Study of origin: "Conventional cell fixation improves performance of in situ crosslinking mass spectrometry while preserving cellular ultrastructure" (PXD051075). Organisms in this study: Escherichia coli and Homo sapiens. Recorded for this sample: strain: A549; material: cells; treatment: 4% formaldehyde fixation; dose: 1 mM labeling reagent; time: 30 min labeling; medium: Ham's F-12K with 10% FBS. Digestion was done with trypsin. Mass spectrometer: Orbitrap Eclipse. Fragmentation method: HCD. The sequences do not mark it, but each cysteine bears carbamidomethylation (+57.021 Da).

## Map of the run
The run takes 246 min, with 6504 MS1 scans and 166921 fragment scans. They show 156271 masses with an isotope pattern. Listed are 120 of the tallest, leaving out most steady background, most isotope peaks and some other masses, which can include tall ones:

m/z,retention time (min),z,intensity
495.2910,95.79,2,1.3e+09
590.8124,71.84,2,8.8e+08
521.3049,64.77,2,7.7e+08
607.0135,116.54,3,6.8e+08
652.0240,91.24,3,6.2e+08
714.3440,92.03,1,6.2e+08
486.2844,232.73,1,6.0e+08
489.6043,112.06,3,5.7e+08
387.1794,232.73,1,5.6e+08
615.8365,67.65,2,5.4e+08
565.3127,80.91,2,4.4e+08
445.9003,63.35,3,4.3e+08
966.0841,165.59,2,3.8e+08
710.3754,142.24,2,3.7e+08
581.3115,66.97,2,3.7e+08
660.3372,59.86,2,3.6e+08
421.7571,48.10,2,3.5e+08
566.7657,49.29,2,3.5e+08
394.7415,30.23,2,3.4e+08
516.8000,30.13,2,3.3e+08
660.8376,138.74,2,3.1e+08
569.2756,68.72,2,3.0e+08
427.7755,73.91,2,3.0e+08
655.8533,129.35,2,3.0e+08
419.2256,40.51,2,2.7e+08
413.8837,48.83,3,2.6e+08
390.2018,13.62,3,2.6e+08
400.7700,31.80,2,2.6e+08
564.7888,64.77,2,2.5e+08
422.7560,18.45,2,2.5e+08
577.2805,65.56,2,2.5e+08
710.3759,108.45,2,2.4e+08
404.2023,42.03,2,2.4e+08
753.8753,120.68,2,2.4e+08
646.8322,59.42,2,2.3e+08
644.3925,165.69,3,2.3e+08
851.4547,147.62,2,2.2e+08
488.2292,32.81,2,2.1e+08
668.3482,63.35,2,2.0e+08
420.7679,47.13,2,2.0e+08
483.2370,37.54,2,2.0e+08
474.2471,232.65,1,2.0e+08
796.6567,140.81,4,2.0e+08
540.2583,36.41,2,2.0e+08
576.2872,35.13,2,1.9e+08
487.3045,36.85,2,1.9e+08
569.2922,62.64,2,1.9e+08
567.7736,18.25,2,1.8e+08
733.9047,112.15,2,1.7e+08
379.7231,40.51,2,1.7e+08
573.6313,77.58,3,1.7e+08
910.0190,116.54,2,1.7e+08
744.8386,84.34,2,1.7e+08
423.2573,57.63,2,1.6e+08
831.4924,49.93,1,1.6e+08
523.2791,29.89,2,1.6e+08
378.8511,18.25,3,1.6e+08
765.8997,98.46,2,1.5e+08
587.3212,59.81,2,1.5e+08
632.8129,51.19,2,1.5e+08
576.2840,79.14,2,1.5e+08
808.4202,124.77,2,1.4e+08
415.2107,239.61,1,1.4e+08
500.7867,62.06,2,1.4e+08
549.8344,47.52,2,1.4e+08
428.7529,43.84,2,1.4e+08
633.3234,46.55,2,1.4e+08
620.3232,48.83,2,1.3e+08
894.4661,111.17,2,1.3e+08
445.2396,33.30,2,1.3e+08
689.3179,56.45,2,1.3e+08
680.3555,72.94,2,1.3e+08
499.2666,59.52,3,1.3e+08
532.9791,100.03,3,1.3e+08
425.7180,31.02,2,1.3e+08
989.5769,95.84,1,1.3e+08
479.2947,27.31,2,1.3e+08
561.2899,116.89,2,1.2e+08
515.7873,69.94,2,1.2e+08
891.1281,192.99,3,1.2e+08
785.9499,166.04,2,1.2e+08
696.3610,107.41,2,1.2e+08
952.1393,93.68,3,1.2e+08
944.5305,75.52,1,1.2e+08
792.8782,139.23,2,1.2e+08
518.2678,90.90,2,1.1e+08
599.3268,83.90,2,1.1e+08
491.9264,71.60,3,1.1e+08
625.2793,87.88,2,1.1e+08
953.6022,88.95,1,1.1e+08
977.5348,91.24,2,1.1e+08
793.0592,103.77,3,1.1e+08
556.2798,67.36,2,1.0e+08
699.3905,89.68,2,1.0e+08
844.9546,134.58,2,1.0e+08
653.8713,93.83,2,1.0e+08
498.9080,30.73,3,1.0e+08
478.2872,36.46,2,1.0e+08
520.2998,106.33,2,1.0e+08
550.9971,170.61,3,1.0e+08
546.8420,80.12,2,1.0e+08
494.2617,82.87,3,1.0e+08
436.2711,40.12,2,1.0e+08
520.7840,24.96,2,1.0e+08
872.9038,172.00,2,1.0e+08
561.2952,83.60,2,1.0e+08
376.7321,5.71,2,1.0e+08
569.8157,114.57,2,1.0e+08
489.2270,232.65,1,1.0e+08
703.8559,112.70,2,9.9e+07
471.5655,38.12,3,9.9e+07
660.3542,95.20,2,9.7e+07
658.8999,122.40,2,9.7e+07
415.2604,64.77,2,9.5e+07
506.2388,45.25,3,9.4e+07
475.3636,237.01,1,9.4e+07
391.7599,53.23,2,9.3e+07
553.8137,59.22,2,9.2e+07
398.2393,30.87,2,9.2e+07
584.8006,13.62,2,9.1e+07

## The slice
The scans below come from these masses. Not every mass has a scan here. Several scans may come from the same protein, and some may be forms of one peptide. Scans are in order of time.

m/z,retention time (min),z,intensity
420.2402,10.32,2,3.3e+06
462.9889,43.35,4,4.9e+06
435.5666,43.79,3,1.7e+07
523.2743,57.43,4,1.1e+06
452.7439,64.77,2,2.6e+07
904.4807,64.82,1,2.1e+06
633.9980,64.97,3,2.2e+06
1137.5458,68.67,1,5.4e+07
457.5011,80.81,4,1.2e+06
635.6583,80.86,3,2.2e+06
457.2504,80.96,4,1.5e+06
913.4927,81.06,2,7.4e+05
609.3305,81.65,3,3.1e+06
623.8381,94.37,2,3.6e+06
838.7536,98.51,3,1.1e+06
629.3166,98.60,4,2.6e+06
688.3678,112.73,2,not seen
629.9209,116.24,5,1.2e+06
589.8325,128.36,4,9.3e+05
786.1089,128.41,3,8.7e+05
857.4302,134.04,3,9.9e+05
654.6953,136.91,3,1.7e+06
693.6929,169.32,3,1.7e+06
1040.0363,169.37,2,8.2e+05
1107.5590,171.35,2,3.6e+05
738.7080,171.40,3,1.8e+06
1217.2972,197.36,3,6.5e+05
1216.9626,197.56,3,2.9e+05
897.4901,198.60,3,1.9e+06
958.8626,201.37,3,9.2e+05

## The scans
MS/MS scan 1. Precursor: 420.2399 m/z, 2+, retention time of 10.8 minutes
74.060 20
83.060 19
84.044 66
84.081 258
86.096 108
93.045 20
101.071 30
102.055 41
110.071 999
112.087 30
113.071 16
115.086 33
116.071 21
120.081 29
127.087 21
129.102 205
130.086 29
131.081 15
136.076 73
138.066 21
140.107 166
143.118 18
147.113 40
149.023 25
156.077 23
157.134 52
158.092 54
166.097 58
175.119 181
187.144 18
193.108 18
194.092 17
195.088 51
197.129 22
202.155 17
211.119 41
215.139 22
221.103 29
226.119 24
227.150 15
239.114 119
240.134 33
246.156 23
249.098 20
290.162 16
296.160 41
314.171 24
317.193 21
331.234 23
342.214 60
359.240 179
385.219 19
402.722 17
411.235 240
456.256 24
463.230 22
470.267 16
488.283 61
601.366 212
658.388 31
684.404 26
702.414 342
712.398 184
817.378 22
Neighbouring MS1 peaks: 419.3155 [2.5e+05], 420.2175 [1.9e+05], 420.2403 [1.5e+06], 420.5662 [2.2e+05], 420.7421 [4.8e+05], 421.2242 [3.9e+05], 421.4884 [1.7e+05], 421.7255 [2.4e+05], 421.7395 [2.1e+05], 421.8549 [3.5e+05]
Fragment ions:
| m/z | ion |
|---|---|
| 147.113 | y1 +K |
| 488.283 | y4 +LNN |
| 601.366 | y5 +L |
| 702.414 | y6 +T |
| 239.114 | b2 +HT |
| 129.102 | y1-H2O |
| 130.086 | y1-NH3 |
| 684.404 | y6-H2O |
| 221.103 | b2-H2O |
| 211.119 | a2 |
| 411.235 | parent-H2O^2 |
| 187.144 | int TL-CO |
| 197.129 | int TL-H2O |
| 215.139 | int TL |
| 74.060 | T immonium |
| 84.081 | K-NH3 immonium |
| 86.096 | L/I immonium |
| 110.071 | H immonium |
Likeliest peptide: HTLLNNK
Confidence: 40%

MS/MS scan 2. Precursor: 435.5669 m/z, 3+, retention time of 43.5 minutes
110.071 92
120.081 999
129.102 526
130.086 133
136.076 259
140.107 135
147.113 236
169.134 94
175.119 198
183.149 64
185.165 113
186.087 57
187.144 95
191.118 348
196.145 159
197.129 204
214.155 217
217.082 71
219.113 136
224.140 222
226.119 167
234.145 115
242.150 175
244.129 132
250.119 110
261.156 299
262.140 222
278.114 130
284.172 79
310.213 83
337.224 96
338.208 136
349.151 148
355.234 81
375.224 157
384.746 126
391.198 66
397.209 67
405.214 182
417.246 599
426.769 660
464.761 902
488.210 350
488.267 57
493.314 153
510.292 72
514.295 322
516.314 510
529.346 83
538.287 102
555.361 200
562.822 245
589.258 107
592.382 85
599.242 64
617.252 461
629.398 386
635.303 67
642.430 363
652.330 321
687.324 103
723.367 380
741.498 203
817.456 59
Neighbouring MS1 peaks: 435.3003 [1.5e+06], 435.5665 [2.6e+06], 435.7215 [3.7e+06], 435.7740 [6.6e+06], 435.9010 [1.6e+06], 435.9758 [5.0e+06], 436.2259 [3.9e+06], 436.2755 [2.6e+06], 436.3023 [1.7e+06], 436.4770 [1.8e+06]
Fragment ions:
| m/z | ion |
|---|---|
| 147.113 | y1 +K |
| 234.145 | y2 +S |
| 397.209 | y3 +Y |
| 510.292 | y4 +L |
| 817.456 | y7 +GHI |
| 488.267 | y9^2 +SA |
| 129.102 | y1-H2O |
| 130.086 | y1-NH3 |
| 197.129 | b2-H2O |
| 187.144 | a2 |
| 110.071 | H immonium |
| 136.076 | Y immonium |
Likeliest peptide: ITDSAGHILYSK
Confidence: 90%
Further peaks fit a co-eluting peptide: FANYIDK, charge 2, m/z 435.72; its peaks: b2 219.113, y2 262.140, y3 375.224, y4 538.287, y5 652.330, y6 723.367

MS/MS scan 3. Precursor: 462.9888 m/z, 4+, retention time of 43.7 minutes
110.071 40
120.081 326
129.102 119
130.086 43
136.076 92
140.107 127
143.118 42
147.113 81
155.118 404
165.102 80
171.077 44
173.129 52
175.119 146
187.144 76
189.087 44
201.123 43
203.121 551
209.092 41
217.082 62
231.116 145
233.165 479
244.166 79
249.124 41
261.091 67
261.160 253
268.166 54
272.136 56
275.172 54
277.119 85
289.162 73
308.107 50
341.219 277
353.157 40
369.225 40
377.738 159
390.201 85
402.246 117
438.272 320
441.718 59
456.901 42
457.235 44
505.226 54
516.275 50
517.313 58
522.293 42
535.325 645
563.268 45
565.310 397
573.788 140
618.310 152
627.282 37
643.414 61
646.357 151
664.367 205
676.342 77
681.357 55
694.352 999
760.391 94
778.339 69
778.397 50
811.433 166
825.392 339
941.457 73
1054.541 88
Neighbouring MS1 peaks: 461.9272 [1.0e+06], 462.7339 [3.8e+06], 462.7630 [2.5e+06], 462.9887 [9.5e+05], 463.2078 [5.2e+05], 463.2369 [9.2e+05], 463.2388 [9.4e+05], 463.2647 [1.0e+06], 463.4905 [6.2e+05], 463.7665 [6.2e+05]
Compared with scan 2, this peptide measures about 544.25 Da heavier. Shared peaks include that scan's y1. Shifted by that mass, divided by the ion's charge: scan 2's y2 to 778.397 (y7 here), y3 to 941.457 (y8 here), y4 to 1054.541 (y9 here), y9^2 to 760.391 (y14^2 here).
Fragment ions:
| m/z | ion |
|---|---|
| 147.113 | y1 +K |
| 563.268 | y5 |
| 778.397 | y7 +SK |
| 941.457 | y8 +Y |
| 1054.541 | y9 +L |
| 681.357 | y12^2 +GHI |
| 760.391 | y14^2 +SA |
| 129.102 | y1-H2O |
| 130.086 | y1-NH3 |
| 187.144 | a2 |
| 110.071 | H immonium |
| 136.076 | Y immonium |
Likeliest peptide: ITDSAGHILYSKEDATK
Confidence: 90%
Further peaks fit a co-eluting peptide: IFEPPPPK, charge 2, m/z 462.76; its peaks: y2 244.166, b2 261.160, y3 341.219, b3 390.201, y4 438.272, y5 535.325, y6 664.367, y7 811.433

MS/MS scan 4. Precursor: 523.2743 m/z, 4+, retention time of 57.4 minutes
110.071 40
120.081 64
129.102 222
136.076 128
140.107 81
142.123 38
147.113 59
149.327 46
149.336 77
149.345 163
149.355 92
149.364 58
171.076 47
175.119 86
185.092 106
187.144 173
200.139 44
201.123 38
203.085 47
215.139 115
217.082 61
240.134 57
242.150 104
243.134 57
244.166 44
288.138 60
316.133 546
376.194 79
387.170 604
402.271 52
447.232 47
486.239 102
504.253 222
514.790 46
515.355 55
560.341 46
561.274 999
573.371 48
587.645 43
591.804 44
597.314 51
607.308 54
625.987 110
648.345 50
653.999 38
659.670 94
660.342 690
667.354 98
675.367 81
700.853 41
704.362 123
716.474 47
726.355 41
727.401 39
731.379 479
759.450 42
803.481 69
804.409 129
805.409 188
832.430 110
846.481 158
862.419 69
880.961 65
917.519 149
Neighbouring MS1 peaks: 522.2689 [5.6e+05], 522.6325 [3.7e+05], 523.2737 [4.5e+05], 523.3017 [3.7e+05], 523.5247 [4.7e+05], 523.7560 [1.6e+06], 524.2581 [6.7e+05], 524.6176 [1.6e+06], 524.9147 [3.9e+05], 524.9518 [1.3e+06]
Fragment ions:
| m/z | ion |
|---|---|
| 147.113 | y1 +K |
| 560.341 | y5 |
| 675.367 | y6 +D |
| 804.409 | y7 +E |
| 591.804 | y10^2 +YSK |
| 648.345 | y11^2 +L |
| 880.961 | y16^2 |
| 587.645 | y16^3 |
| 625.987 | y17^3 +D |
| 659.670 | y18^3 +T |
| 215.139 | b2 +IT |
| 129.102 | y1-H2O |
| 187.144 | a2 |
| 110.071 | H immonium |
| 136.076 | Y immonium |
Likeliest peptide: ITDSAGHILYSKEDATK[Propionyl]GK
Confidence: 30%

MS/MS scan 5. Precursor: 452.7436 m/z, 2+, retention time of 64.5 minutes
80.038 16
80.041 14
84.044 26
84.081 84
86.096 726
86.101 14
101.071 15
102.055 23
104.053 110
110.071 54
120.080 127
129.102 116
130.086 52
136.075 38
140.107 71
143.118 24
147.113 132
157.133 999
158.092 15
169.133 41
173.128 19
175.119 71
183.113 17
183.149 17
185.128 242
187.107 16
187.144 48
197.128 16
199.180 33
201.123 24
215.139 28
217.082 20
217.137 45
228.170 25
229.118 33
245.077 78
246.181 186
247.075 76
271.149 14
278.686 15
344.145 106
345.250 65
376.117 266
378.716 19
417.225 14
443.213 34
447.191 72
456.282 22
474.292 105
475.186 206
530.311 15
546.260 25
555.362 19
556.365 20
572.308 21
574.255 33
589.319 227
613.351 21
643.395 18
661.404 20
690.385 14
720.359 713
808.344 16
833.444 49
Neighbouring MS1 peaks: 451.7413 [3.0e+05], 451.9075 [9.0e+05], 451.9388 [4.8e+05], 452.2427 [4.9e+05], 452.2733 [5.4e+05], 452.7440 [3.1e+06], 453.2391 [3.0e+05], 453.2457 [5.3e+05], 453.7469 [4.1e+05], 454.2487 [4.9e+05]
Fragment ions:
| m/z | ion |
|---|---|
| 147.113 | y1 +K |
| 246.181 | y2 +V |
| 345.250 | y3 +V |
| 474.292 | y4 +E |
| 589.319 | y5 +D |
| 720.359 | y6 +M |
| 833.444 | y7 +L |
| 417.225 | y7^2 |
| 185.128 | b2 +AL |
| 129.102 | y1-H2O |
| 130.086 | y1-NH3 |
| 228.170 | y2-H2O |
| 456.282 | y4-H2O |
| 157.133 | a2 |
| 201.123 | int EV-CO |
| 217.082 | int DE-CO |
| 229.118 | int EV |
| 245.077 | int DE |
| 247.075 | int MD |
| 344.145 | int DEV |
| 376.117 | int MDE |
| 443.213 | int DEVV |
| 475.186 | int MDEV |
| 84.044 | E-H2O immonium |
| 84.081 | K-NH3 immonium |
| 86.096 | L/I immonium |
| 102.055 | E immonium |
| 104.053 | M immonium |
Likeliest peptide: ALMDEVVK
Confidence: 99%

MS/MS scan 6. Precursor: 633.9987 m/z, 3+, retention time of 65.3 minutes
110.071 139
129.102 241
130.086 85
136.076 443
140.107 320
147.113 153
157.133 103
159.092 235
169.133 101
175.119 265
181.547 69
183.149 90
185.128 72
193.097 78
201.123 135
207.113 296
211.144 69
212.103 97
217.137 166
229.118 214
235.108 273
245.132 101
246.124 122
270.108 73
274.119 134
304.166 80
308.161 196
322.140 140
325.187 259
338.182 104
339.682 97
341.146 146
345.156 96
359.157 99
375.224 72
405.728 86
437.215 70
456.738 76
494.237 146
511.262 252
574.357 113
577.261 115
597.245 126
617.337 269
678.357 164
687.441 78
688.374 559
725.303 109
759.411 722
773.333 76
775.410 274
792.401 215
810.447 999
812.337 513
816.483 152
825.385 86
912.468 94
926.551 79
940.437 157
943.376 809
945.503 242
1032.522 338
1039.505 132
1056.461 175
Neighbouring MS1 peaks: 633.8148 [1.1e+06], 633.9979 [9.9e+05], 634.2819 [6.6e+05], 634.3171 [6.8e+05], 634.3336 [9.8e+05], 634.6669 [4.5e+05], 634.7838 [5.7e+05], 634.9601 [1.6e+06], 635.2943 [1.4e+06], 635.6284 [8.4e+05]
Fragment ions:
| m/z | ion |
|---|---|
| 147.113 | y1 +K |
| 375.224 | y3 +VE |
| 574.357 | y5 +AK |
| 687.441 | y6 +I |
| 816.483 | y7 +E |
| 212.103 | b4^2 |
| 494.237 | b5 +A |
| 678.357 | b6 +K[Propionyl] |
| 339.682 | b6^2 |
| 792.401 | b7 +N |
| 129.102 | y1-H2O |
| 130.086 | y1-NH3 |
| 110.071 | H immonium |
| 136.076 | Y immonium |
Likeliest peptide: HGVEAK[Propionyl]NYEEIAKVEK
Confidence: 75%

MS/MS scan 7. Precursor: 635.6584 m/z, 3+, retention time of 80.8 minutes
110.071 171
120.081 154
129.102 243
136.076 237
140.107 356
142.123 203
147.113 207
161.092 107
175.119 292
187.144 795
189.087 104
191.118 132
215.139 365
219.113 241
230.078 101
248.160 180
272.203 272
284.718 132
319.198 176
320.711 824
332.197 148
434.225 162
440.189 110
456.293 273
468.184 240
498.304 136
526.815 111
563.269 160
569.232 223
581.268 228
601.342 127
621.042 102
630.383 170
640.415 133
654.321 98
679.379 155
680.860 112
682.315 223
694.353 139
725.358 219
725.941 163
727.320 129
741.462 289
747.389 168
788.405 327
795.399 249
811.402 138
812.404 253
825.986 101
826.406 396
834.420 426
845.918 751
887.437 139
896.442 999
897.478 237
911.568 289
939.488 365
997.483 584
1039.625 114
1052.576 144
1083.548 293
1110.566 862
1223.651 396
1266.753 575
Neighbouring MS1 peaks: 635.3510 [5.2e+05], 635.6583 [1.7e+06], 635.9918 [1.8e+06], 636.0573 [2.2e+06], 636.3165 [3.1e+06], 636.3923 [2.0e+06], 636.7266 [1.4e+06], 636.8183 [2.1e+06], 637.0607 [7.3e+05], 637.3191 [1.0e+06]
Relative to scan 3, this peptide measures about 56.03 Da heavier. Shared peaks include scan 3's y1 and y5. Shifted by that mass, divided by the ion's charge: scan 3's y7 to 834.420, y8 to 997.483, y9 to 1110.566, y14^2 to 788.405.
Fragment ions:
| m/z | ion |
|---|---|
| 147.113 | y1 +K |
| 248.160 | y2 +T |
| 319.198 | y3 +A |
| 434.225 | y4 +D |
| 563.269 | y5 +E |
| 747.389 | y6 +K[Propionyl] |
| 834.420 | y7 +S |
| 997.483 | y8 +Y |
| 1110.566 | y9 +L |
| 1223.651 | y10 +I |
| 680.860 | y11^2 +H |
| 788.405 | y14^2 +SAG |
| 845.918 | y15^2 +D |
| 896.442 | y16^2 +T |
| 215.139 | b2 +IT |
| 682.315 | b7 |
| 795.399 | b8 +I |
| 129.102 | y1-H2O |
| 887.437 | y16-H2O^2 |
| 187.144 | a2 |
| 654.321 | a7 |
| 110.071 | H immonium |
| 136.076 | Y immonium |
Likeliest peptide: ITDSAGHILYSK[Propionyl]EDATK
Confidence: 90%

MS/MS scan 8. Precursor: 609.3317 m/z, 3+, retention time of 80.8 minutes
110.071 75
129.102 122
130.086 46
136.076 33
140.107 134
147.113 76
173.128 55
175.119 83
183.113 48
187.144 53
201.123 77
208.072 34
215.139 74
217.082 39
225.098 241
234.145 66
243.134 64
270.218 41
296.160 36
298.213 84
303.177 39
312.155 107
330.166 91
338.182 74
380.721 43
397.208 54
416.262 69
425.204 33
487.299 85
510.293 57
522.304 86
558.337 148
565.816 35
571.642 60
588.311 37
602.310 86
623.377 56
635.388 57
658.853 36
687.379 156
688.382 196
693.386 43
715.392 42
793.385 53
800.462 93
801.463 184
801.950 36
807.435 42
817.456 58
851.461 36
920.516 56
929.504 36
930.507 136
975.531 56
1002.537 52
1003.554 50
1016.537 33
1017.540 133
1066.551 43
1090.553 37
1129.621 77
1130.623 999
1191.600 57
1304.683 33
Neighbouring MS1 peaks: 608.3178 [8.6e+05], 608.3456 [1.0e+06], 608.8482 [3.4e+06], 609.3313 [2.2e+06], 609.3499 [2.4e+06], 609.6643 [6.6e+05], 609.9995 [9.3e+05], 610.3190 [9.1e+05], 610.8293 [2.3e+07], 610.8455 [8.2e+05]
Relative to scan 2, this peptide measures about 521.29 Da heavier. Shared peaks include scan 2's y1, y2, y3, y4 and y7.
Fragment ions:
| m/z | ion |
|---|---|
| 147.113 | y1 +K |
| 234.145 | y2 +S |
| 397.208 | y3 +Y |
| 510.293 | y4 +L |
| 623.377 | y5 +I |
| 380.721 | y6^2 +H |
| 817.456 | y7 +G |
| 975.531 | y9 +SA |
| 1090.553 | y10 +D |
| 1191.600 | y11 +T |
| 1304.683 | y12 +I |
| 225.098 | b2 +SH |
| 338.182 | b3 +L |
| 522.304 | b4 +K[Propionyl] |
| 635.388 | b5 +I |
| 851.461 | b7 +TD |
| 1066.551 | b10 +SAG |
| 602.310 | b11^2 +H |
| 658.853 | b12^2 +I |
| 715.392 | b13^2 +L |
| 129.102 | y1-H2O |
| 130.086 | y1-NH3 |
| 312.155 | int ITD-H2O |
| 330.166 | int ITD |
| 110.071 | H immonium |
| 136.076 | Y immonium |
Likeliest peptide: SHLK[Propionyl]ITDSAGHILYSK
Confidence: 90%

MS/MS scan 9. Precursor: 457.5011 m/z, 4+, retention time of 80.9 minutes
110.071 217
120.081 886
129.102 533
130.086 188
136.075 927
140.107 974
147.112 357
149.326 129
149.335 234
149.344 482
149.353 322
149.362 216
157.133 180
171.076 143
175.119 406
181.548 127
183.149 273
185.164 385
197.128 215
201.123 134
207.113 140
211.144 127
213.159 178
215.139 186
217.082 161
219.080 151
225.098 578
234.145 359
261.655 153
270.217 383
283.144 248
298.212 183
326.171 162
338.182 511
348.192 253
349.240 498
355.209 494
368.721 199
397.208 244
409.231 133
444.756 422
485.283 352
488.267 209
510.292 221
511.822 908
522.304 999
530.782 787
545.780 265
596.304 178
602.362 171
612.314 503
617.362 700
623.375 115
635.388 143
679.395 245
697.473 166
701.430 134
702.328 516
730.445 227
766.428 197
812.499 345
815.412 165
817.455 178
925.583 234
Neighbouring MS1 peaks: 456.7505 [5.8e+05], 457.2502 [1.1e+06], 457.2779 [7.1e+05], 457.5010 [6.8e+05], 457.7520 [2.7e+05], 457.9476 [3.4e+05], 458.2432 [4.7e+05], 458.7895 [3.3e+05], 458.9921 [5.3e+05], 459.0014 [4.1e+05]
Fragment ions:
| m/z | ion |
|---|---|
| 147.112 | y1 +K |
| 234.145 | y2 +S |
| 397.208 | y3 +Y |
| 510.292 | y4 +L |
| 623.375 | y5 +I |
| 817.455 | y7 +GH |
| 409.231 | y7^2 |
| 488.267 | y9^2 +SA |
| 545.780 | y10^2 +D |
| 596.304 | y11^2 +T |
| 225.098 | b2 +SH |
| 338.182 | b3 +L |
| 522.304 | b4 +K[Propionyl] |
| 261.655 | b4^2 |
| 635.388 | b5 +I |
| 368.721 | b6^2 +T |
| 129.102 | y1-H2O |
| 130.086 | y1-NH3 |
| 110.071 | H immonium |
| 136.075 | Y immonium |
Likeliest peptide: SHLK[Propionyl]ITDSAGHILYSK isolated at M+1
Confidence: 90%

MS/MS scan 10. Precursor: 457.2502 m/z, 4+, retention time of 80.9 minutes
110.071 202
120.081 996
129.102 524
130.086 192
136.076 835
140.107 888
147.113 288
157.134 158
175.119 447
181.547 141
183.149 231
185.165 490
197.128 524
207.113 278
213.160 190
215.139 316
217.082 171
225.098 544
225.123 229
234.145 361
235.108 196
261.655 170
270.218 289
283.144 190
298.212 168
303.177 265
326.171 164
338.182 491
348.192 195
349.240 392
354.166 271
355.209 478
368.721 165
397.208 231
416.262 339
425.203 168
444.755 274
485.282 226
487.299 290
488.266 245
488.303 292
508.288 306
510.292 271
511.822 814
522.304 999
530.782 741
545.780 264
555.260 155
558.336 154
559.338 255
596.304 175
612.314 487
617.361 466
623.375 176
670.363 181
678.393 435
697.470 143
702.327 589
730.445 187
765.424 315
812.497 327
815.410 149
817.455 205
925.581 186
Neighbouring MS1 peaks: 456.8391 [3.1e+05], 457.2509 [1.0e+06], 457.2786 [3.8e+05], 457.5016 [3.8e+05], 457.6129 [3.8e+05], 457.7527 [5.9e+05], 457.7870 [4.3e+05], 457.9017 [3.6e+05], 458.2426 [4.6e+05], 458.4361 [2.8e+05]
The same neutral mass as scan 8, at another charge and at about the same time. Recurring here: that scan's b3, b4, y1, y2, y3, y4, y5 and y7.
Fragment ions:
| m/z | ion |
|---|---|
| 147.113 | y1 +K |
| 234.145 | y2 +S |
| 397.208 | y3 +Y |
| 510.292 | y4 +L |
| 623.375 | y5 +I |
| 817.455 | y7 +GH |
| 444.755 | y8^2 +A |
| 488.266 | y9^2 +S |
| 545.780 | y10^2 +D |
| 596.304 | y11^2 +T |
| 225.098 | b2 +SH |
| 338.182 | b3 +L |
| 522.304 | b4 +K[Propionyl] |
| 261.655 | b4^2 |
| 368.721 | b6^2 +IT |
| 129.102 | y1-H2O |
| 130.086 | y1-NH3 |
| 110.071 | H immonium |
| 136.076 | Y immonium |
Likeliest peptide: SHLK[Propionyl]ITDSAGHILYSK
Confidence: 90%

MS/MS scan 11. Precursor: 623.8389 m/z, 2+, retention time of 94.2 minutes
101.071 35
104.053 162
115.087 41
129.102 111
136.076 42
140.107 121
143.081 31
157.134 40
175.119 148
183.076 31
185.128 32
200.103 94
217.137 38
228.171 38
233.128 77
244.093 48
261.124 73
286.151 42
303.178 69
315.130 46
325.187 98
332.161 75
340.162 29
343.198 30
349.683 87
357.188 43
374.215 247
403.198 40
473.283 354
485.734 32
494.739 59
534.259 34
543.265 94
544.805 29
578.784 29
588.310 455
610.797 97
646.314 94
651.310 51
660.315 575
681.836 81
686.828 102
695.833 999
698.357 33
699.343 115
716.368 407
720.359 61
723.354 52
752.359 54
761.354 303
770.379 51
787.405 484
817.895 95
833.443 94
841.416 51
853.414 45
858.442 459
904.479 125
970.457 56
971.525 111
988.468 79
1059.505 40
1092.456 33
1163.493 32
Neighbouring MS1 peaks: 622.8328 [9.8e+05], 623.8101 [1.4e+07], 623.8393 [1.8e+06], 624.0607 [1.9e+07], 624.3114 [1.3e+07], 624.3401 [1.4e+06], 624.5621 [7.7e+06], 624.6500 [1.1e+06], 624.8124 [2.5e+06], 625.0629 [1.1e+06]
Fragment ions:
| m/z | ion |
|---|---|
| 720.359 | y6 |
| 833.443 | y7 +L |
| 904.479 | y8 +A |
| 544.805 | y9^2 +K[Propionyl] |
| 343.198 | b3 +GTK[Propionyl] |
| 129.102 | y1-H2O |
| 228.171 | y2-H2O |
| 325.187 | b3-H2O |
| 104.053 | M immonium |
Likeliest peptide: GTK[Propionyl]ALMDEVVK
Confidence: 40%

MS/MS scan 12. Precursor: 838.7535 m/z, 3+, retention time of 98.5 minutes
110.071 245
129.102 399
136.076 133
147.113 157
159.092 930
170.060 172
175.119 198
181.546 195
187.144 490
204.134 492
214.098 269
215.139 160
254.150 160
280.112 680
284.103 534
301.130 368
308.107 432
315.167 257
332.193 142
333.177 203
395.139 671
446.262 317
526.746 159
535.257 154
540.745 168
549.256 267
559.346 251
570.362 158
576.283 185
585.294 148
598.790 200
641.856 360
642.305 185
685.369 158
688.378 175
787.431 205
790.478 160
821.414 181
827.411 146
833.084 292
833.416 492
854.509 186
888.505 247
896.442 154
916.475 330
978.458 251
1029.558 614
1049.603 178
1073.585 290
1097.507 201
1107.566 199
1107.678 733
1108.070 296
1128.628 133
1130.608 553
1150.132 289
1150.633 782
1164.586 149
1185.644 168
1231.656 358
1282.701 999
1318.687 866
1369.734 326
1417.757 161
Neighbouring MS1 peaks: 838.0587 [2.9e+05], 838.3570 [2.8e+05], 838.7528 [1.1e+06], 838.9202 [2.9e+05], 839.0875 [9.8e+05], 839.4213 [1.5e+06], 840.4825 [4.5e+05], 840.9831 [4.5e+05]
Fragment ions:
| m/z | ion |
|---|---|
| 147.113 | y1 +K |
| 204.134 | y2 +G |
| 333.177 | y3 +E |
| 446.262 | y4 +L |
| 559.346 | y5 +L |
| 888.505 | y8 +SLE |
| 1073.585 | y11 +GGA |
| 1130.608 | y12 +G |
| 1231.656 | y13 +T |
| 1318.687 | y14 +S |
| 1417.757 | y15 +V |
| 1107.566 | y22^2 |
| 1164.586 | y23^2 +N |
| 301.130 | b2 +WN |
| 1097.507 | b9 |
| 549.256 | b9^2 |
| 598.790 | b10^2 +V |
| 642.305 | b11^2 +S |
| 978.458 | b19^2 |
| 129.102 | y1-H2O |
| 315.167 | y3-H2O |
| 284.103 | b2-NH3 |
| 540.745 | b9-NH3^2 |
| 833.084 | parent-NH3^3 |
| 110.071 | H immonium |
| 159.092 | W immonium |
| 833.416 | parent-NH3^3 13C |
| 1108.070 | y22^2 13C |
Likeliest peptide: WNTEDKVSHVSTGGGASLELLEGK
Confidence: 99%
Further peaks fit a co-eluting peptide: CFSPGVIEVQEVQGK, charge 2, m/z 838.92; its peaks: b2 308.107, y3 332.193, b3 395.139, y7 787.431, y8 916.475, y9 1029.558, y10 1128.628, y11 1185.644, y12 1282.701, y13 1369.734

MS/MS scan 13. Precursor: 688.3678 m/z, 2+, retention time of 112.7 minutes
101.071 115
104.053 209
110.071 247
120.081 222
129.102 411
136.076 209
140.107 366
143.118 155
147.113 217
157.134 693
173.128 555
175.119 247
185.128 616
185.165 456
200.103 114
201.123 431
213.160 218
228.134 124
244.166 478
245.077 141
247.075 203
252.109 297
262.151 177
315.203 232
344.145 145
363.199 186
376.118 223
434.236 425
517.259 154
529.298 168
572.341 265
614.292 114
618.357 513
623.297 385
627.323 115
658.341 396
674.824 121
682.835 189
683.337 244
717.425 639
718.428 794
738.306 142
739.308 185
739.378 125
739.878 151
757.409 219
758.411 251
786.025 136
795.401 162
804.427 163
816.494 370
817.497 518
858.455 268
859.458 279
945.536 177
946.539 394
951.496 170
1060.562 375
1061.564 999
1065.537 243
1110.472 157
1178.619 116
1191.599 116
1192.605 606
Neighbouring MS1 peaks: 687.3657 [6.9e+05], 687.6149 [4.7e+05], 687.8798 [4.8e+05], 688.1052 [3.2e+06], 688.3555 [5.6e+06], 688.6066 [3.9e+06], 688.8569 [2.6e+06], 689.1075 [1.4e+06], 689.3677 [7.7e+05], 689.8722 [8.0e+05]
Relative to scan 5, this peptide measures about 471.25 Da heavier. The peaks in common include scan 5's b2. Shifted by that mass: that scan's y1 to 618.357 (y5 here), y2 to 717.425 (y6 here), y3 to 816.494 (y7 here), y4 to 945.536 (y8 here), y5 to 1060.562 (y9 here).
Fragment ions:
| m/z | ion |
|---|---|
| 175.119 | y1 +R |
| 262.151 | y2 +S |
| 363.199 | y3 +T |
| 434.236 | y4 +A |
| 618.357 | y5 +K[Propionyl] |
| 717.425 | y6 +V |
| 816.494 | y7 +V |
| 945.536 | y8 +E |
| 1060.562 | y9 +D |
| 1191.599 | y10 +M |
| 185.128 | b2 +AL |
| 157.134 | a2 |
| 344.145 | int DEV |
| 376.118 | int MDE |
| 104.053 | M immonium |
Likeliest peptide: ALMDEVVK[Propionyl]ATSR
Confidence: 90%

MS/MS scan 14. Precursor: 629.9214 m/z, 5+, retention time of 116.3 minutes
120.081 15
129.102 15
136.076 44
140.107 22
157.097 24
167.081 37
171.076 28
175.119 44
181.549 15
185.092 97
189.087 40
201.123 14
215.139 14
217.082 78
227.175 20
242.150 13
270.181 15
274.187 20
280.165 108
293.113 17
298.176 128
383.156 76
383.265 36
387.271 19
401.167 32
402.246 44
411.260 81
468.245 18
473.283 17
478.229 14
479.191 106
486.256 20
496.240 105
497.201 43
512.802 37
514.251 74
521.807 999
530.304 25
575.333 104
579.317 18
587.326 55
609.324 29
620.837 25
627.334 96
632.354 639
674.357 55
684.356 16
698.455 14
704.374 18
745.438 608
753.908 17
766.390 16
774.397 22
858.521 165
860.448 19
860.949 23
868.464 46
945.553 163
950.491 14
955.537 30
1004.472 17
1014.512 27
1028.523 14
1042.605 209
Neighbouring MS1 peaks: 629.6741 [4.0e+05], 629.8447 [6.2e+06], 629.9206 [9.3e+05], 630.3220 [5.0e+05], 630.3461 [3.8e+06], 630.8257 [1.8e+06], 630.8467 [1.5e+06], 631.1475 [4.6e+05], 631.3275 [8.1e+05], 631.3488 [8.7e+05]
Fragment ions:
| m/z | ion |
|---|---|
| 175.119 | y1 +R |
| 402.246 | y4 +GGL |
| 473.283 | y5 +A |
| 530.304 | y6 +G |
| 587.326 | y7 +G |
| 674.357 | y8 +S |
| 1004.472 | y11 +SDQ |
| 704.374 | b11^2 |
| 753.908 | b12^2 +V |
| 868.464 | b15^2 +TGA |
| 1014.512 | b17^2 +YE |
| 136.076 | Y immonium |
Likeliest peptide: CLREEIHKDLLVTGAYEISDQSGGAGGLR isolated at M+1
Confidence: 90%

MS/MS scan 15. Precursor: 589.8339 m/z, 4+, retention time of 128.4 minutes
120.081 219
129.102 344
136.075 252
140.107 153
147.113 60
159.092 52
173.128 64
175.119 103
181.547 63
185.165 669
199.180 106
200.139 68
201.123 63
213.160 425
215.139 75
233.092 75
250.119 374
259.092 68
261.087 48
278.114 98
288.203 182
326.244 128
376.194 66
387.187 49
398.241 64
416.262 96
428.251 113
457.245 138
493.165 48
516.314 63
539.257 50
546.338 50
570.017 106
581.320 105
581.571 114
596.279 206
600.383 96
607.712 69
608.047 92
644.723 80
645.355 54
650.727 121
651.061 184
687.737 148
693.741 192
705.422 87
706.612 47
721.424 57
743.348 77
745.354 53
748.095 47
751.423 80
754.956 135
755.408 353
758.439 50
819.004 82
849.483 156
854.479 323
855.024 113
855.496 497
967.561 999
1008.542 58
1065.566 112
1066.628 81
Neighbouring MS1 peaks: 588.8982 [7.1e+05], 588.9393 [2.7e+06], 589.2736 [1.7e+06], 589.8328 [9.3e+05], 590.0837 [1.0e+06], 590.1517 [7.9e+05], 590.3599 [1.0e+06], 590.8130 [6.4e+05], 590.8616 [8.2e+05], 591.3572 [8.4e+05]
Fragment ions:
| m/z | ion |
|---|---|
| 175.119 | y1 +R |
| 288.203 | y2 +L |
| 516.314 | y4 +VE |
| 645.355 | y5 +E |
| 758.439 | y6 +L |
| 855.496 | y7 +P |
| 428.251 | y7^2 |
| 705.422 | y11^2 |
| 754.956 | y12^2 +V |
| 819.004 | y13^2 +K |
| 546.338 | y13^3 |
| 570.017 | y14^3 +A |
| 607.712 | y15^3 +I |
| 650.727 | y16^3 +E |
| 693.741 | y17^3 +E |
| 748.095 | y18^3 +Y |
| 278.114 | b2 +NY |
| 751.423 | b12^2 |
| 261.087 | b2-NH3 |
| 250.119 | a2 |
| 136.075 | Y immonium |
| 608.047 | y15^3 13C |
| 651.061 | y16^3 13C |
Likeliest peptide: NYEEIAKVEKLK[Propionyl]PLEVELR
Confidence: 65%
Could also be: NYEEIAKVEK[Propionyl]LKPLEVELR (25%)

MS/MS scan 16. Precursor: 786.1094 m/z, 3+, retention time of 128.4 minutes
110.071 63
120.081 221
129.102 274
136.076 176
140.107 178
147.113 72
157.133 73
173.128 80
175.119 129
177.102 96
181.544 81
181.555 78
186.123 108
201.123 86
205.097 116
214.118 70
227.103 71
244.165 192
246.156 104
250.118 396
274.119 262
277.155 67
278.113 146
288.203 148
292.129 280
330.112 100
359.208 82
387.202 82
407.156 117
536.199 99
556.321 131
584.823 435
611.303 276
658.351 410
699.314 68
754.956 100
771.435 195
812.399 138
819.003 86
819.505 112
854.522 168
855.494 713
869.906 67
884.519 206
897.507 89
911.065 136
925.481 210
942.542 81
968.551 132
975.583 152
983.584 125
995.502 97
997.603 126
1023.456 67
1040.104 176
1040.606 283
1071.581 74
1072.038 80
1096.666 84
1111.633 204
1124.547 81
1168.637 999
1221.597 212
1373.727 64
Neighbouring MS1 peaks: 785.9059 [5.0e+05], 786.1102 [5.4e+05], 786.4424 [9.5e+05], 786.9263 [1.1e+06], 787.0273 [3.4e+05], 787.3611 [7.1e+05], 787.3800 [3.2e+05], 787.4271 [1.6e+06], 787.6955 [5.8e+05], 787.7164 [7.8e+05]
Fragment ions:
| m/z | ion |
|---|---|
| 175.119 | y1 +R |
| 288.203 | y2 +L |
| 855.494 | y7 |
| 983.584 | y8 +K |
| 1096.666 | y9 +L |
| 754.956 | y12^2 +VEK[Propionyl] |
| 819.003 | y13^2 +K |
| 854.522 | y14^2 +A |
| 911.065 | y15^2 +I |
| 975.583 | y16^2 +E |
| 1040.104 | y17^2 +E |
| 278.113 | b2 +NY |
| 407.156 | b3 +E |
| 536.199 | b4 +E |
| 1373.727 | b11 |
| 250.118 | a2 |
| 136.076 | Y immonium |
| 819.505 | y13^2 13C |
| 1040.606 | y17^2 13C |
Likeliest peptide: NYEEIAKVEK[Propionyl]LKPLEVELR
Confidence: 80%
Could also be: NYEEIAK[Propionyl]VEKLKPLEVELR (5%)

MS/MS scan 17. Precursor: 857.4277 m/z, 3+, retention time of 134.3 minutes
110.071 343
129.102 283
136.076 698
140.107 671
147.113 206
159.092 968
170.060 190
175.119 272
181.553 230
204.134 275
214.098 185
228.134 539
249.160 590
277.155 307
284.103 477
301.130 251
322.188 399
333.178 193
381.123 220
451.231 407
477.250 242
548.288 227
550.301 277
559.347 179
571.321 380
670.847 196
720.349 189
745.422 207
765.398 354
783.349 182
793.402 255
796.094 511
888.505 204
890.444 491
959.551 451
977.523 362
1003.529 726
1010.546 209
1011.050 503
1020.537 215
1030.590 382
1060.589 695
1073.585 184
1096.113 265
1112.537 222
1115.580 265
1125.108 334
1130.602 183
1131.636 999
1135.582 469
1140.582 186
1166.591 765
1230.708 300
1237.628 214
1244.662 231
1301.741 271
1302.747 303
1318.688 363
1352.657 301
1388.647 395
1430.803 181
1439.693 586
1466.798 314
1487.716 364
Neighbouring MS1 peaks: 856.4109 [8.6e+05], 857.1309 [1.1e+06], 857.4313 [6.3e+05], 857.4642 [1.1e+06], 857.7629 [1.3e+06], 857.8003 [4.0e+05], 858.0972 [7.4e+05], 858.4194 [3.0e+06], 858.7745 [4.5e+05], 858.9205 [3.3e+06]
Fragment ions:
| m/z | ion |
|---|---|
| 147.113 | y1 +K |
| 204.134 | y2 +G |
| 333.178 | y3 +E |
| 559.347 | y5 +LL |
| 888.505 | y8 +SLE |
| 959.551 | y9 +A |
| 1073.585 | y11 +GG |
| 1130.602 | y12 +G |
| 1318.688 | y14 +ST |
| 1020.537 | y20^2 |
| 1135.582 | y22^2 +TE |
| 301.130 | b2 +WN |
| 129.102 | y1-H2O |
| 284.103 | b2-NH3 |
| 110.071 | H immonium |
| 159.092 | W immonium |
Likeliest peptide: WNTEDK[Propionyl]VSHVSTGGGASLELLEGK
Confidence: 40%

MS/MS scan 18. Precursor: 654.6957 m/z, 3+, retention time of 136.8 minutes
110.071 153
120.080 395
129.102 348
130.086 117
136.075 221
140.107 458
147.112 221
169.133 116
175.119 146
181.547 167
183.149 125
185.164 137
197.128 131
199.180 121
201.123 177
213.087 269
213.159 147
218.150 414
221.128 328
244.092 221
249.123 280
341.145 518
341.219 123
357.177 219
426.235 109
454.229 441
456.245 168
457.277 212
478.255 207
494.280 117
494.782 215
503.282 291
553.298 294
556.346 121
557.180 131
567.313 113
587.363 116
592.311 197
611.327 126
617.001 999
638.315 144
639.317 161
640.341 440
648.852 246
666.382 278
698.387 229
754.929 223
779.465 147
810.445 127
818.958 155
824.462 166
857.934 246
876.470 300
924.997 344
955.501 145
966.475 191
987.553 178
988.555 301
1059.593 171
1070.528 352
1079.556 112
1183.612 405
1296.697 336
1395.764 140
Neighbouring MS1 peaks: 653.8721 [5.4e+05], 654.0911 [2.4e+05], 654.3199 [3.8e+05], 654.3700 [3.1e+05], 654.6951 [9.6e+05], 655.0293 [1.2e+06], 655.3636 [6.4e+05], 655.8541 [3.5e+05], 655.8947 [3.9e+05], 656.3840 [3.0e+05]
Fragment ions:
| m/z | ion |
|---|---|
| 147.112 | y1 +K |
| 218.150 | y2 +A |
| 503.282 | y5 +GVE |
| 640.341 | y6 +H |
| 824.462 | y7 +K[Propionyl] |
| 955.501 | y8 +M |
| 478.255 | y8^2 |
| 1070.528 | y9 +D |
| 1183.612 | y10 +L |
| 592.311 | y10^2 |
| 1296.697 | y11 +I |
| 648.852 | y11^2 |
| 1395.764 | y12 +V |
| 698.387 | y12^2 |
| 754.929 | y13^2 +L |
| 818.958 | y14^2 +Q |
| 876.470 | y15^2 +D |
| 924.997 | y16^2 +P |
| 617.001 | y16^3 |
| 454.229 | b4 |
| 567.313 | b5 +L |
| 666.382 | b6 +V |
| 779.465 | b7 +I |
| 129.102 | y1-H2O |
| 130.086 | y1-NH3 |
| 201.123 | y2-NH3 |
| 810.445 | y14-NH3^2 |
| 183.149 | a2 |
| 426.235 | a4 |
| 185.164 | int LV-CO |
| 213.087 | int PD |
| 213.159 | int LV |
| 244.092 | int DQ |
| 341.145 | int PDQ |
| 341.219 | int QLV |
| 357.177 | int DQL |
| 456.245 | int DQLV |
| 553.298 | int PDQLV |
| 110.071 | H immonium |
Likeliest peptide: IPDQLVILDMK[Propionyl]HGVEAK
Confidence: 90%

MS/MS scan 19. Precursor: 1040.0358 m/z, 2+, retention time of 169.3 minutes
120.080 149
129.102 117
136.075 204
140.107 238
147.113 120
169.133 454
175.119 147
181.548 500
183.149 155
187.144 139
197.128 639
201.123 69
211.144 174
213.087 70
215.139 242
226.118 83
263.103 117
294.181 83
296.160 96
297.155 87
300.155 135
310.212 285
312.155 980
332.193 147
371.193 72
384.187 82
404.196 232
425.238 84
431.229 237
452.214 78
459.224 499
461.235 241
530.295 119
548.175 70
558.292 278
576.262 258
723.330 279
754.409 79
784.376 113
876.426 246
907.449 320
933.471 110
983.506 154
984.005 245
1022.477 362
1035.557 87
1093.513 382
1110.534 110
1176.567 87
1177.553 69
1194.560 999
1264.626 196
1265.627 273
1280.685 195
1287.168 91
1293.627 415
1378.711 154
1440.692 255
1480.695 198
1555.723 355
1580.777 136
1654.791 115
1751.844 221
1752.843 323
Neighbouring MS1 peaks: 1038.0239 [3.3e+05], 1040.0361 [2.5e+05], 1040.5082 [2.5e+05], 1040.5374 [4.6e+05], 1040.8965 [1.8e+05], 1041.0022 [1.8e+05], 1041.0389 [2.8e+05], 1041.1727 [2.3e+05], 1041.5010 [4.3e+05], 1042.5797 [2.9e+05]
Fragment ions:
| m/z | ion |
|---|---|
| 147.113 | y1 +K |
| 332.193 | y3 +NA |
| 461.235 | y4 +E |
| 576.262 | y5 +D |
| 723.330 | y6 +F |
| 907.449 | y7 +K[Propionyl] |
| 1022.477 | y8 +D |
| 1093.513 | y9 +A |
| 1194.560 | y10 +T |
| 1293.627 | y11 +V |
| 1440.692 | y12 +F |
| 1555.723 | y13 +D |
| 1654.791 | y14 +V |
| 1751.844 | y15 +P |
| 876.426 | y15^2 |
| 215.139 | b2 +IT |
| 129.102 | y1-H2O |
| 201.123 | y2-NH3 |
| 197.128 | b2-H2O |
| 310.212 | b3-H2O |
| 187.144 | a2 |
| 183.149 | int LP-CO |
| 211.144 | int LP |
| 263.103 | int DF |
| 300.155 | int DK[Propionyl] |
| 312.155 | int PVD |
| 371.193 | int ADK[Propionyl] |
| 425.238 | int LPVD |
| 459.224 | int PVDF |
| 558.292 | int PVDFV |
| 120.080 | F immonium |
| 1752.843 | y15 13C |
Likeliest peptide: ITLPVDFVTADK[Propionyl]FDENAK
Confidence: 90%

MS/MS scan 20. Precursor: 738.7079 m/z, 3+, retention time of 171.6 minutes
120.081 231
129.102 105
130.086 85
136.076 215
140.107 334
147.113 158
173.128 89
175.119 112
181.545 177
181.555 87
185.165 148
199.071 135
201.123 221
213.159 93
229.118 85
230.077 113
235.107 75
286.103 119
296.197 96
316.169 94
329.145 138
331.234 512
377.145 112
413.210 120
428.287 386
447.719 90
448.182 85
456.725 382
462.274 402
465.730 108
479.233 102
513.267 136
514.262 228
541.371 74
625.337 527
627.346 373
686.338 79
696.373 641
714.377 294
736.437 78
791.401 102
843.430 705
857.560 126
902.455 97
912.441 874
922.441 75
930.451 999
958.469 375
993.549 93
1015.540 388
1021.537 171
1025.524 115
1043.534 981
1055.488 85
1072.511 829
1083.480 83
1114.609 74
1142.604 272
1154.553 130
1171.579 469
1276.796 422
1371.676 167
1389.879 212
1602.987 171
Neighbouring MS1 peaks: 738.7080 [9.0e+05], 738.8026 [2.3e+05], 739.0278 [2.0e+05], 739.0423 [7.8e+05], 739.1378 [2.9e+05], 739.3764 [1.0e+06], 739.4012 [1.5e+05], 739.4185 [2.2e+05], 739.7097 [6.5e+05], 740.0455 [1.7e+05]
Fragment ions:
| m/z | ion |
|---|---|
| 147.113 | y1 +K |
| 331.234 | y2 +K[Propionyl] |
| 462.274 | y3 +M |
| 625.337 | y4 +Y |
| 696.373 | y5 +A |
| 958.469 | y7 +DF |
| 1072.511 | y8 +N |
| 1171.579 | y9 +V |
| 514.262 | b4 |
| 627.346 | b5 +L |
| 714.377 | b6 +S |
| 930.451 | b8 +ES |
| 465.730 | b8^2 |
| 1043.534 | b9 +I |
| 1142.604 | b10 +V |
| 1371.676 | b12 +ND |
| 686.338 | b12^2 |
| 129.102 | y1-H2O |
| 130.086 | y1-NH3 |
| 1055.488 | y8-NH3 |
| 1154.553 | y9-NH3 |
| 413.210 | b7-H2O^2 |
| 912.441 | b8-H2O |
| 456.725 | b8-H2O^2 |
| 1025.524 | b9-H2O |
| 513.267 | b9-H2O^2 |
| 902.455 | a8 |
| 1015.540 | a9 |
| 1114.609 | a10 |
| 173.128 | int LS-CO |
| 185.165 | int IV-CO |
| 201.123 | int LS |
| 213.159 | int IV |
| 229.118 | int DL |
| 230.077 | int ND |
| 235.107 | int AY |
| 316.169 | int MK[Propionyl] |
| 329.145 | int VND |
| 377.145 | int NDF |
| 448.182 | int NDFA |
| 479.233 | int YMK[Propionyl] |
| 120.081 | F immonium |
| 136.076 | Y immonium |
Likeliest peptide: RLEDLSESIVNDFAYMK[Propionyl]K
Confidence: 90%

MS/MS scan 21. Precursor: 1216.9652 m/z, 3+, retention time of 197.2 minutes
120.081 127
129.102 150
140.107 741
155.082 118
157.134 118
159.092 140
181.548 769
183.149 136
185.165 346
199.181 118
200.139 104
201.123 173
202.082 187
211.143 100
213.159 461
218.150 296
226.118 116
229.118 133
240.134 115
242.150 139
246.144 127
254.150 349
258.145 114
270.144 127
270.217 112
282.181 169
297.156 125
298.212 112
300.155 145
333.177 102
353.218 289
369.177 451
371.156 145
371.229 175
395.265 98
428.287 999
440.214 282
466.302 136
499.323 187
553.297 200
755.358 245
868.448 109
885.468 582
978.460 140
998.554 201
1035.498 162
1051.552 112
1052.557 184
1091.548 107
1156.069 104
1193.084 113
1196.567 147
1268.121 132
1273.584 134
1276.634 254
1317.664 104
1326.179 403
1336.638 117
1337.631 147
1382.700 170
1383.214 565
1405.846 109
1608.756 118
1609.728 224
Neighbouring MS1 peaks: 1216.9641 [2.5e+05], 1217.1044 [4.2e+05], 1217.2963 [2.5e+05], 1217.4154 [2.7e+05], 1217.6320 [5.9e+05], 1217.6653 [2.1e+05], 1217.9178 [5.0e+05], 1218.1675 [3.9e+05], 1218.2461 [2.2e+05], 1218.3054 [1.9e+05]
Fragment ions:
| m/z | ion |
|---|---|
| 246.144 | y2 +NI |
| 333.177 | y3 +S |
| 885.468 | y9 |
| 998.554 | y10 +L |
| 1196.567 | b10 |
| 978.460 | b19^2 |
| 1091.548 | b21^2 +LL |
| 1156.069 | b22^2 +E |
| 1276.634 | b24^2 +GK[Propionyl] |
| 1326.179 | b25^2 +V |
| 1382.700 | b26^2 +L |
| 229.118 | y2-NH3 |
| 868.448 | y9-NH3 |
| 1608.756 | b16-H2O |
| 1609.728 | b16-NH3 |
| 1268.121 | b24-NH3^2 |
| 1317.664 | b25-NH3^2 |
| 254.150 | int PGV |
| 300.155 | int LEG |
| 369.177 | int PGVD |
| 440.214 | int PGVDA |
| 553.297 | int PGVDAL |
| 159.092 | W immonium |
Likeliest peptide: WNTEDKVSHVSTGGGASLELLEGK[Propionyl]VLPGVDALSNI
Confidence: 40%

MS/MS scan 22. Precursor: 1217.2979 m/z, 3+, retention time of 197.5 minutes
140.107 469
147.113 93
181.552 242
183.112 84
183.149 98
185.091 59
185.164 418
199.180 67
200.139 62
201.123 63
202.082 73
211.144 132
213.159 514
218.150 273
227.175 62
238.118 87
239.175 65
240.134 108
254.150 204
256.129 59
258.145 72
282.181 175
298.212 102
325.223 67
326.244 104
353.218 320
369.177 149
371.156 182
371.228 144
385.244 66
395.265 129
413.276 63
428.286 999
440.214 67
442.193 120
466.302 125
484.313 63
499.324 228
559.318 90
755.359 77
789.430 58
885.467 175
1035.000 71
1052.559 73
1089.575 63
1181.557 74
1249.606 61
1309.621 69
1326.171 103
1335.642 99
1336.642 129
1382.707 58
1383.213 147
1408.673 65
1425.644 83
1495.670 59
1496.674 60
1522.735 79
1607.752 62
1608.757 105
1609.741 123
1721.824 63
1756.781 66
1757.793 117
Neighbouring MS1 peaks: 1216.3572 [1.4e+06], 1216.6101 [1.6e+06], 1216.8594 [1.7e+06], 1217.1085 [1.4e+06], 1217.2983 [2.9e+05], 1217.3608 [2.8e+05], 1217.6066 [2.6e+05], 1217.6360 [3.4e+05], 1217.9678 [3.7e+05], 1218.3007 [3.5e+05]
Fragment ions:
| m/z | ion |
|---|---|
| 885.467 | y9 |
| 1035.000 | b20^2 |
| 1326.171 | b25^2 |
| 1382.707 | b26^2 +L |
| 1608.757 | b16-H2O |
| 1609.741 | b16-NH3 |
| 1383.213 | b26^2 13C |
Likeliest peptide: WNTEDKVSHVSTGGGASLELLEGK[Propionyl]VLPGVDALSNI isolated at M+1
Confidence: 40%

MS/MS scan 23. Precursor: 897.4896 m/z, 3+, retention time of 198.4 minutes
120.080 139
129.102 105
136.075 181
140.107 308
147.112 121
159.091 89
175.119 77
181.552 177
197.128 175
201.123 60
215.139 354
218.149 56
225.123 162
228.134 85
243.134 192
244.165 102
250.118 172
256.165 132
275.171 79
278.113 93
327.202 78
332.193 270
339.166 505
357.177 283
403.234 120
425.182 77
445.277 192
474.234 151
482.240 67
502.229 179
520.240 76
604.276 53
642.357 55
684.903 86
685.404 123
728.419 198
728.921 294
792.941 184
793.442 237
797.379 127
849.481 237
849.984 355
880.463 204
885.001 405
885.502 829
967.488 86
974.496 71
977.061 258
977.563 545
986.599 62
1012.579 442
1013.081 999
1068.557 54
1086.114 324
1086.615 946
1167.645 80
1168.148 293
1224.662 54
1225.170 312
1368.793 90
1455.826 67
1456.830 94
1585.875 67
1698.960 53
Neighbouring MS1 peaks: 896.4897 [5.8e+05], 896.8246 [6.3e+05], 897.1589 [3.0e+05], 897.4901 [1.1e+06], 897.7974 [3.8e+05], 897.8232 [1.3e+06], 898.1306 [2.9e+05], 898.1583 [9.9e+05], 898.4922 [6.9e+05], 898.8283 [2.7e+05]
Fragment ions:
| m/z | ion |
|---|---|
| 147.112 | y1 +K |
| 218.149 | y2 +A |
| 275.171 | y3 +G |
| 332.193 | y4 +G |
| 445.277 | y5 +L |
| 986.599 | y10 |
| 1368.793 | y13 +PER |
| 684.903 | y13^2 |
| 1455.826 | y14 +S |
| 728.419 | y14^2 |
| 792.941 | y15^2 +E |
| 849.481 | y16^2 +L |
| 885.001 | y17^2 +A |
| 977.061 | y18^2 +K[Propionyl] |
| 1012.579 | y19^2 +A |
| 1086.114 | y20^2 +F |
| 1167.645 | y21^2 +Y |
| 1224.662 | y22^2 +N |
| 243.134 | b2 +EL |
| 357.177 | b3 +N |
| 520.240 | b4 +Y |
| 129.102 | y1-H2O |
| 201.123 | y2-NH3 |
| 225.123 | b2-H2O |
| 339.166 | b3-H2O |
| 502.229 | b4-H2O |
| 215.139 | a2 |
| 228.134 | int LN |
| 250.118 | int NY-CO |
| 256.165 | int AK[Propionyl] |
| 278.113 | int NY |
| 327.202 | int AK[Propionyl]A |
| 403.234 | int FAK[Propionyl] |
| 425.182 | int NYF |
| 120.080 | F immonium |
| 136.075 | Y immonium |
| 685.404 | y13^2 13C |
| 728.921 | y14^2 13C |
| 793.442 | y15^2 13C |
| 849.984 | y16^2 13C |
| 885.502 | y17^2 13C |
| 977.563 | y18^2 13C |
| 1013.081 | y19^2 13C |
| 1456.830 | y14 13C |
Likeliest peptide: ELNYFAK[Propionyl]ALESPERPFLAILGGAK
Confidence: 90%

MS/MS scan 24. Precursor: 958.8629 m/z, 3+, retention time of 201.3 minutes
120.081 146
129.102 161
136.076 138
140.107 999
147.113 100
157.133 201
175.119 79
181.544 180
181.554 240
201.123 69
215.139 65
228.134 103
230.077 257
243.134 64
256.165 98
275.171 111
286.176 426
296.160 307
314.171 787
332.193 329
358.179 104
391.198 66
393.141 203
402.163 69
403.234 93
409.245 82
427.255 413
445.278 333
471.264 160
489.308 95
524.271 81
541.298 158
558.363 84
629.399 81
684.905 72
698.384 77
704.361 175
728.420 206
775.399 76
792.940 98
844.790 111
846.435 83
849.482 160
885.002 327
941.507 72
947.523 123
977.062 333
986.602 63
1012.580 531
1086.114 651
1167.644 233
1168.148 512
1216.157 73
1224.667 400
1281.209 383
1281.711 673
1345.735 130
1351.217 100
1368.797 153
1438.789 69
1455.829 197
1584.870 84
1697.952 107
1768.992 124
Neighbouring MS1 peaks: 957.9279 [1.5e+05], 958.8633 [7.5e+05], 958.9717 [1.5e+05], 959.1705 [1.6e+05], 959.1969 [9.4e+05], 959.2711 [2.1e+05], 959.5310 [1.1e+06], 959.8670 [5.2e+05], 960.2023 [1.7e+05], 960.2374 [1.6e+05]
Compared with scan 23, this peptide measures about 184.12 Da heavier. Recurring here: scan 23's y15^2, y16^2, y17^2, y18^2, y19^2, y20^2, y21^2 and y22^2. Shifted by that mass: that scan's b2 to 427.255 (b3 here), b3 to 541.298 (b4 here), b4 to 704.361 (b5 here).
Fragment ions:
| m/z | ion |
|---|---|
| 147.113 | y1 +K |
| 275.171 | y3 +GA |
| 332.193 | y4 +G |
| 445.278 | y5 +L |
| 558.363 | y6 +I |
| 629.399 | y7 +A |
| 986.602 | y10 +PFL |
| 1368.797 | y13 +PER |
| 684.905 | y13^2 |
| 1455.829 | y14 +S |
| 728.420 | y14^2 |
| 1584.870 | y15 +E |
| 792.940 | y15^2 |
| 1697.952 | y16 +L |
| 849.482 | y16^2 |
| 1768.992 | y17 +A |
| 885.002 | y17^2 |
| 977.062 | y18^2 +K[Propionyl] |
| 1012.580 | y19^2 +A |
| 1086.114 | y20^2 +F |
| 1167.644 | y21^2 +Y |
| 1224.667 | y22^2 +N |
| 1281.209 | y23^2 +L |
| 1345.735 | y24^2 +E |
| 314.171 | b2 +K[Propionyl]E |
| 427.255 | b3 +L |
| 541.298 | b4 +N |
| 704.361 | b5 +Y |
| 129.102 | y1-H2O |
| 201.123 | y2-NH3 |
| 1216.157 | y22-NH3^2 |
| 296.160 | b2-H2O |
| 409.245 | b3-H2O |
| 524.271 | b4-NH3 |
| 157.133 | a1 |
| 286.176 | a2 |
| 215.139 | int EL-CO |
| 228.134 | int LN |
| 243.134 | int EL |
| 256.165 | int AK[Propionyl] |
| 391.198 | int LNY |
| 403.234 | int FAK[Propionyl] |
| 120.081 | F immonium |
| 136.076 | Y immonium |
| 1168.148 | y21^2 13C |
| 1281.711 | y23^2 13C |
Likeliest peptide: K[Propionyl]ELNYFAK[Propionyl]ALESPERPFLAILGGAK
Confidence: 90%

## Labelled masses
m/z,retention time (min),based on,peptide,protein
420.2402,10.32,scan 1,HTLLNNK (only a guess),-
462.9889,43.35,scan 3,ITDSAGHILYSKEDATK,TMED10
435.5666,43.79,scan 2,ITDSAGHILYSK,TMED10
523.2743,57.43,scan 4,ITDSAGHILYSKEDATK[Propionyl]GK (only a guess),"TMED10, if the peptide is right"
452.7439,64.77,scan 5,ALMDEVVK,PGK1
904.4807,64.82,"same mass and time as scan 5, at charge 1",ALMDEVVK,PGK1
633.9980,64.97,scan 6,HGVEAK[Propionyl]NYEEIAKVEK (uncertain),"TMED10, if the peptide is right"
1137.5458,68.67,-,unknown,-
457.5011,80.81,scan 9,SHLK[Propionyl]ITDSAGHILYSK isolated at M+1,TMED10
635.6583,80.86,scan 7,ITDSAGHILYSK[Propionyl]EDATK,TMED10
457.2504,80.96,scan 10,SHLK[Propionyl]ITDSAGHILYSK,TMED10
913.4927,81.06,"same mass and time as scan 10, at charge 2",SHLK[Propionyl]ITDSAGHILYSK,TMED10
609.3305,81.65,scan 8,SHLK[Propionyl]ITDSAGHILYSK,TMED10
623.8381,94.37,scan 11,GTK[Propionyl]ALMDEVVK (only a guess),"PGK1, if the peptide is right"
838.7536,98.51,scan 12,WNTEDKVSHVSTGGGASLELLEGK,PGK1 (or a close relative)
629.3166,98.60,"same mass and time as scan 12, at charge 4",WNTEDKVSHVSTGGGASLELLEGK,PGK1 (or a close relative)
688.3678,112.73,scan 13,ALMDEVVK[Propionyl]ATSR,PGK1
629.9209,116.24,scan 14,CLREEIHKDLLVTGAYEISDQSGGAGGLR isolated at M+1,TMED10
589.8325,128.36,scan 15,NYEEIAKVEKLK[Propionyl]PLEVELR (site uncertain),TMED10
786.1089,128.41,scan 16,NYEEIAKVEK[Propionyl]LKPLEVELR (site uncertain),TMED10
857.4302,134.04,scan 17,WNTEDK[Propionyl]VSHVSTGGGASLELLEGK (only a guess),"PGK1 (or a close relative), if the peptide is right"
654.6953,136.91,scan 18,IPDQLVILDMK[Propionyl]HGVEAK,TMED10
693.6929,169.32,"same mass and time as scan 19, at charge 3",ITLPVDFVTADK[Propionyl]FDENAK,PGK1
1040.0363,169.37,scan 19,ITLPVDFVTADK[Propionyl]FDENAK,PGK1
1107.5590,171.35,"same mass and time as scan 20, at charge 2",RLEDLSESIVNDFAYMK[Propionyl]K,TMED10
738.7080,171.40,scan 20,RLEDLSESIVNDFAYMK[Propionyl]K,TMED10
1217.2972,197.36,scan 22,WNTEDKVSHVSTGGGASLELLEGK[Propionyl]VLPGVDALSNI isolated at M+1 (only a guess),"PGK1, if the peptide is right"
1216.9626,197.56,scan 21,WNTEDKVSHVSTGGGASLELLEGK[Propionyl]VLPGVDALSNI (only a guess),"PGK1, if the peptide is right"
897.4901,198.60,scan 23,ELNYFAK[Propionyl]ALESPERPFLAILGGAK,PGK1
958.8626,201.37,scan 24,K[Propionyl]ELNYFAK[Propionyl]ALESPERPFLAILGGAK,PGK1

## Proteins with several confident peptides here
- Scans 2, 3, 7, 8, 9, 10, 14, 15, 16, 18 and 20: 7 peptides of Transmembrane emp24 domain-containing protein 10 (TMED10, P49755). These scans cover residues 43-92 and 117-170 of its 219 residues. Scans 4 and 6 may belong here too.
- Scans 5, 12, 13, 19, 23 and 24: 6 peptides of Phosphoglycerate kinase 1 (PGK1, P00558). These scans cover residues 192-216, 280-297, 354-365 and 383-406 of its 417 residues. 1 of the peptides could also come from a close relative. Scans 11, 17, 21 and 22 may belong here too.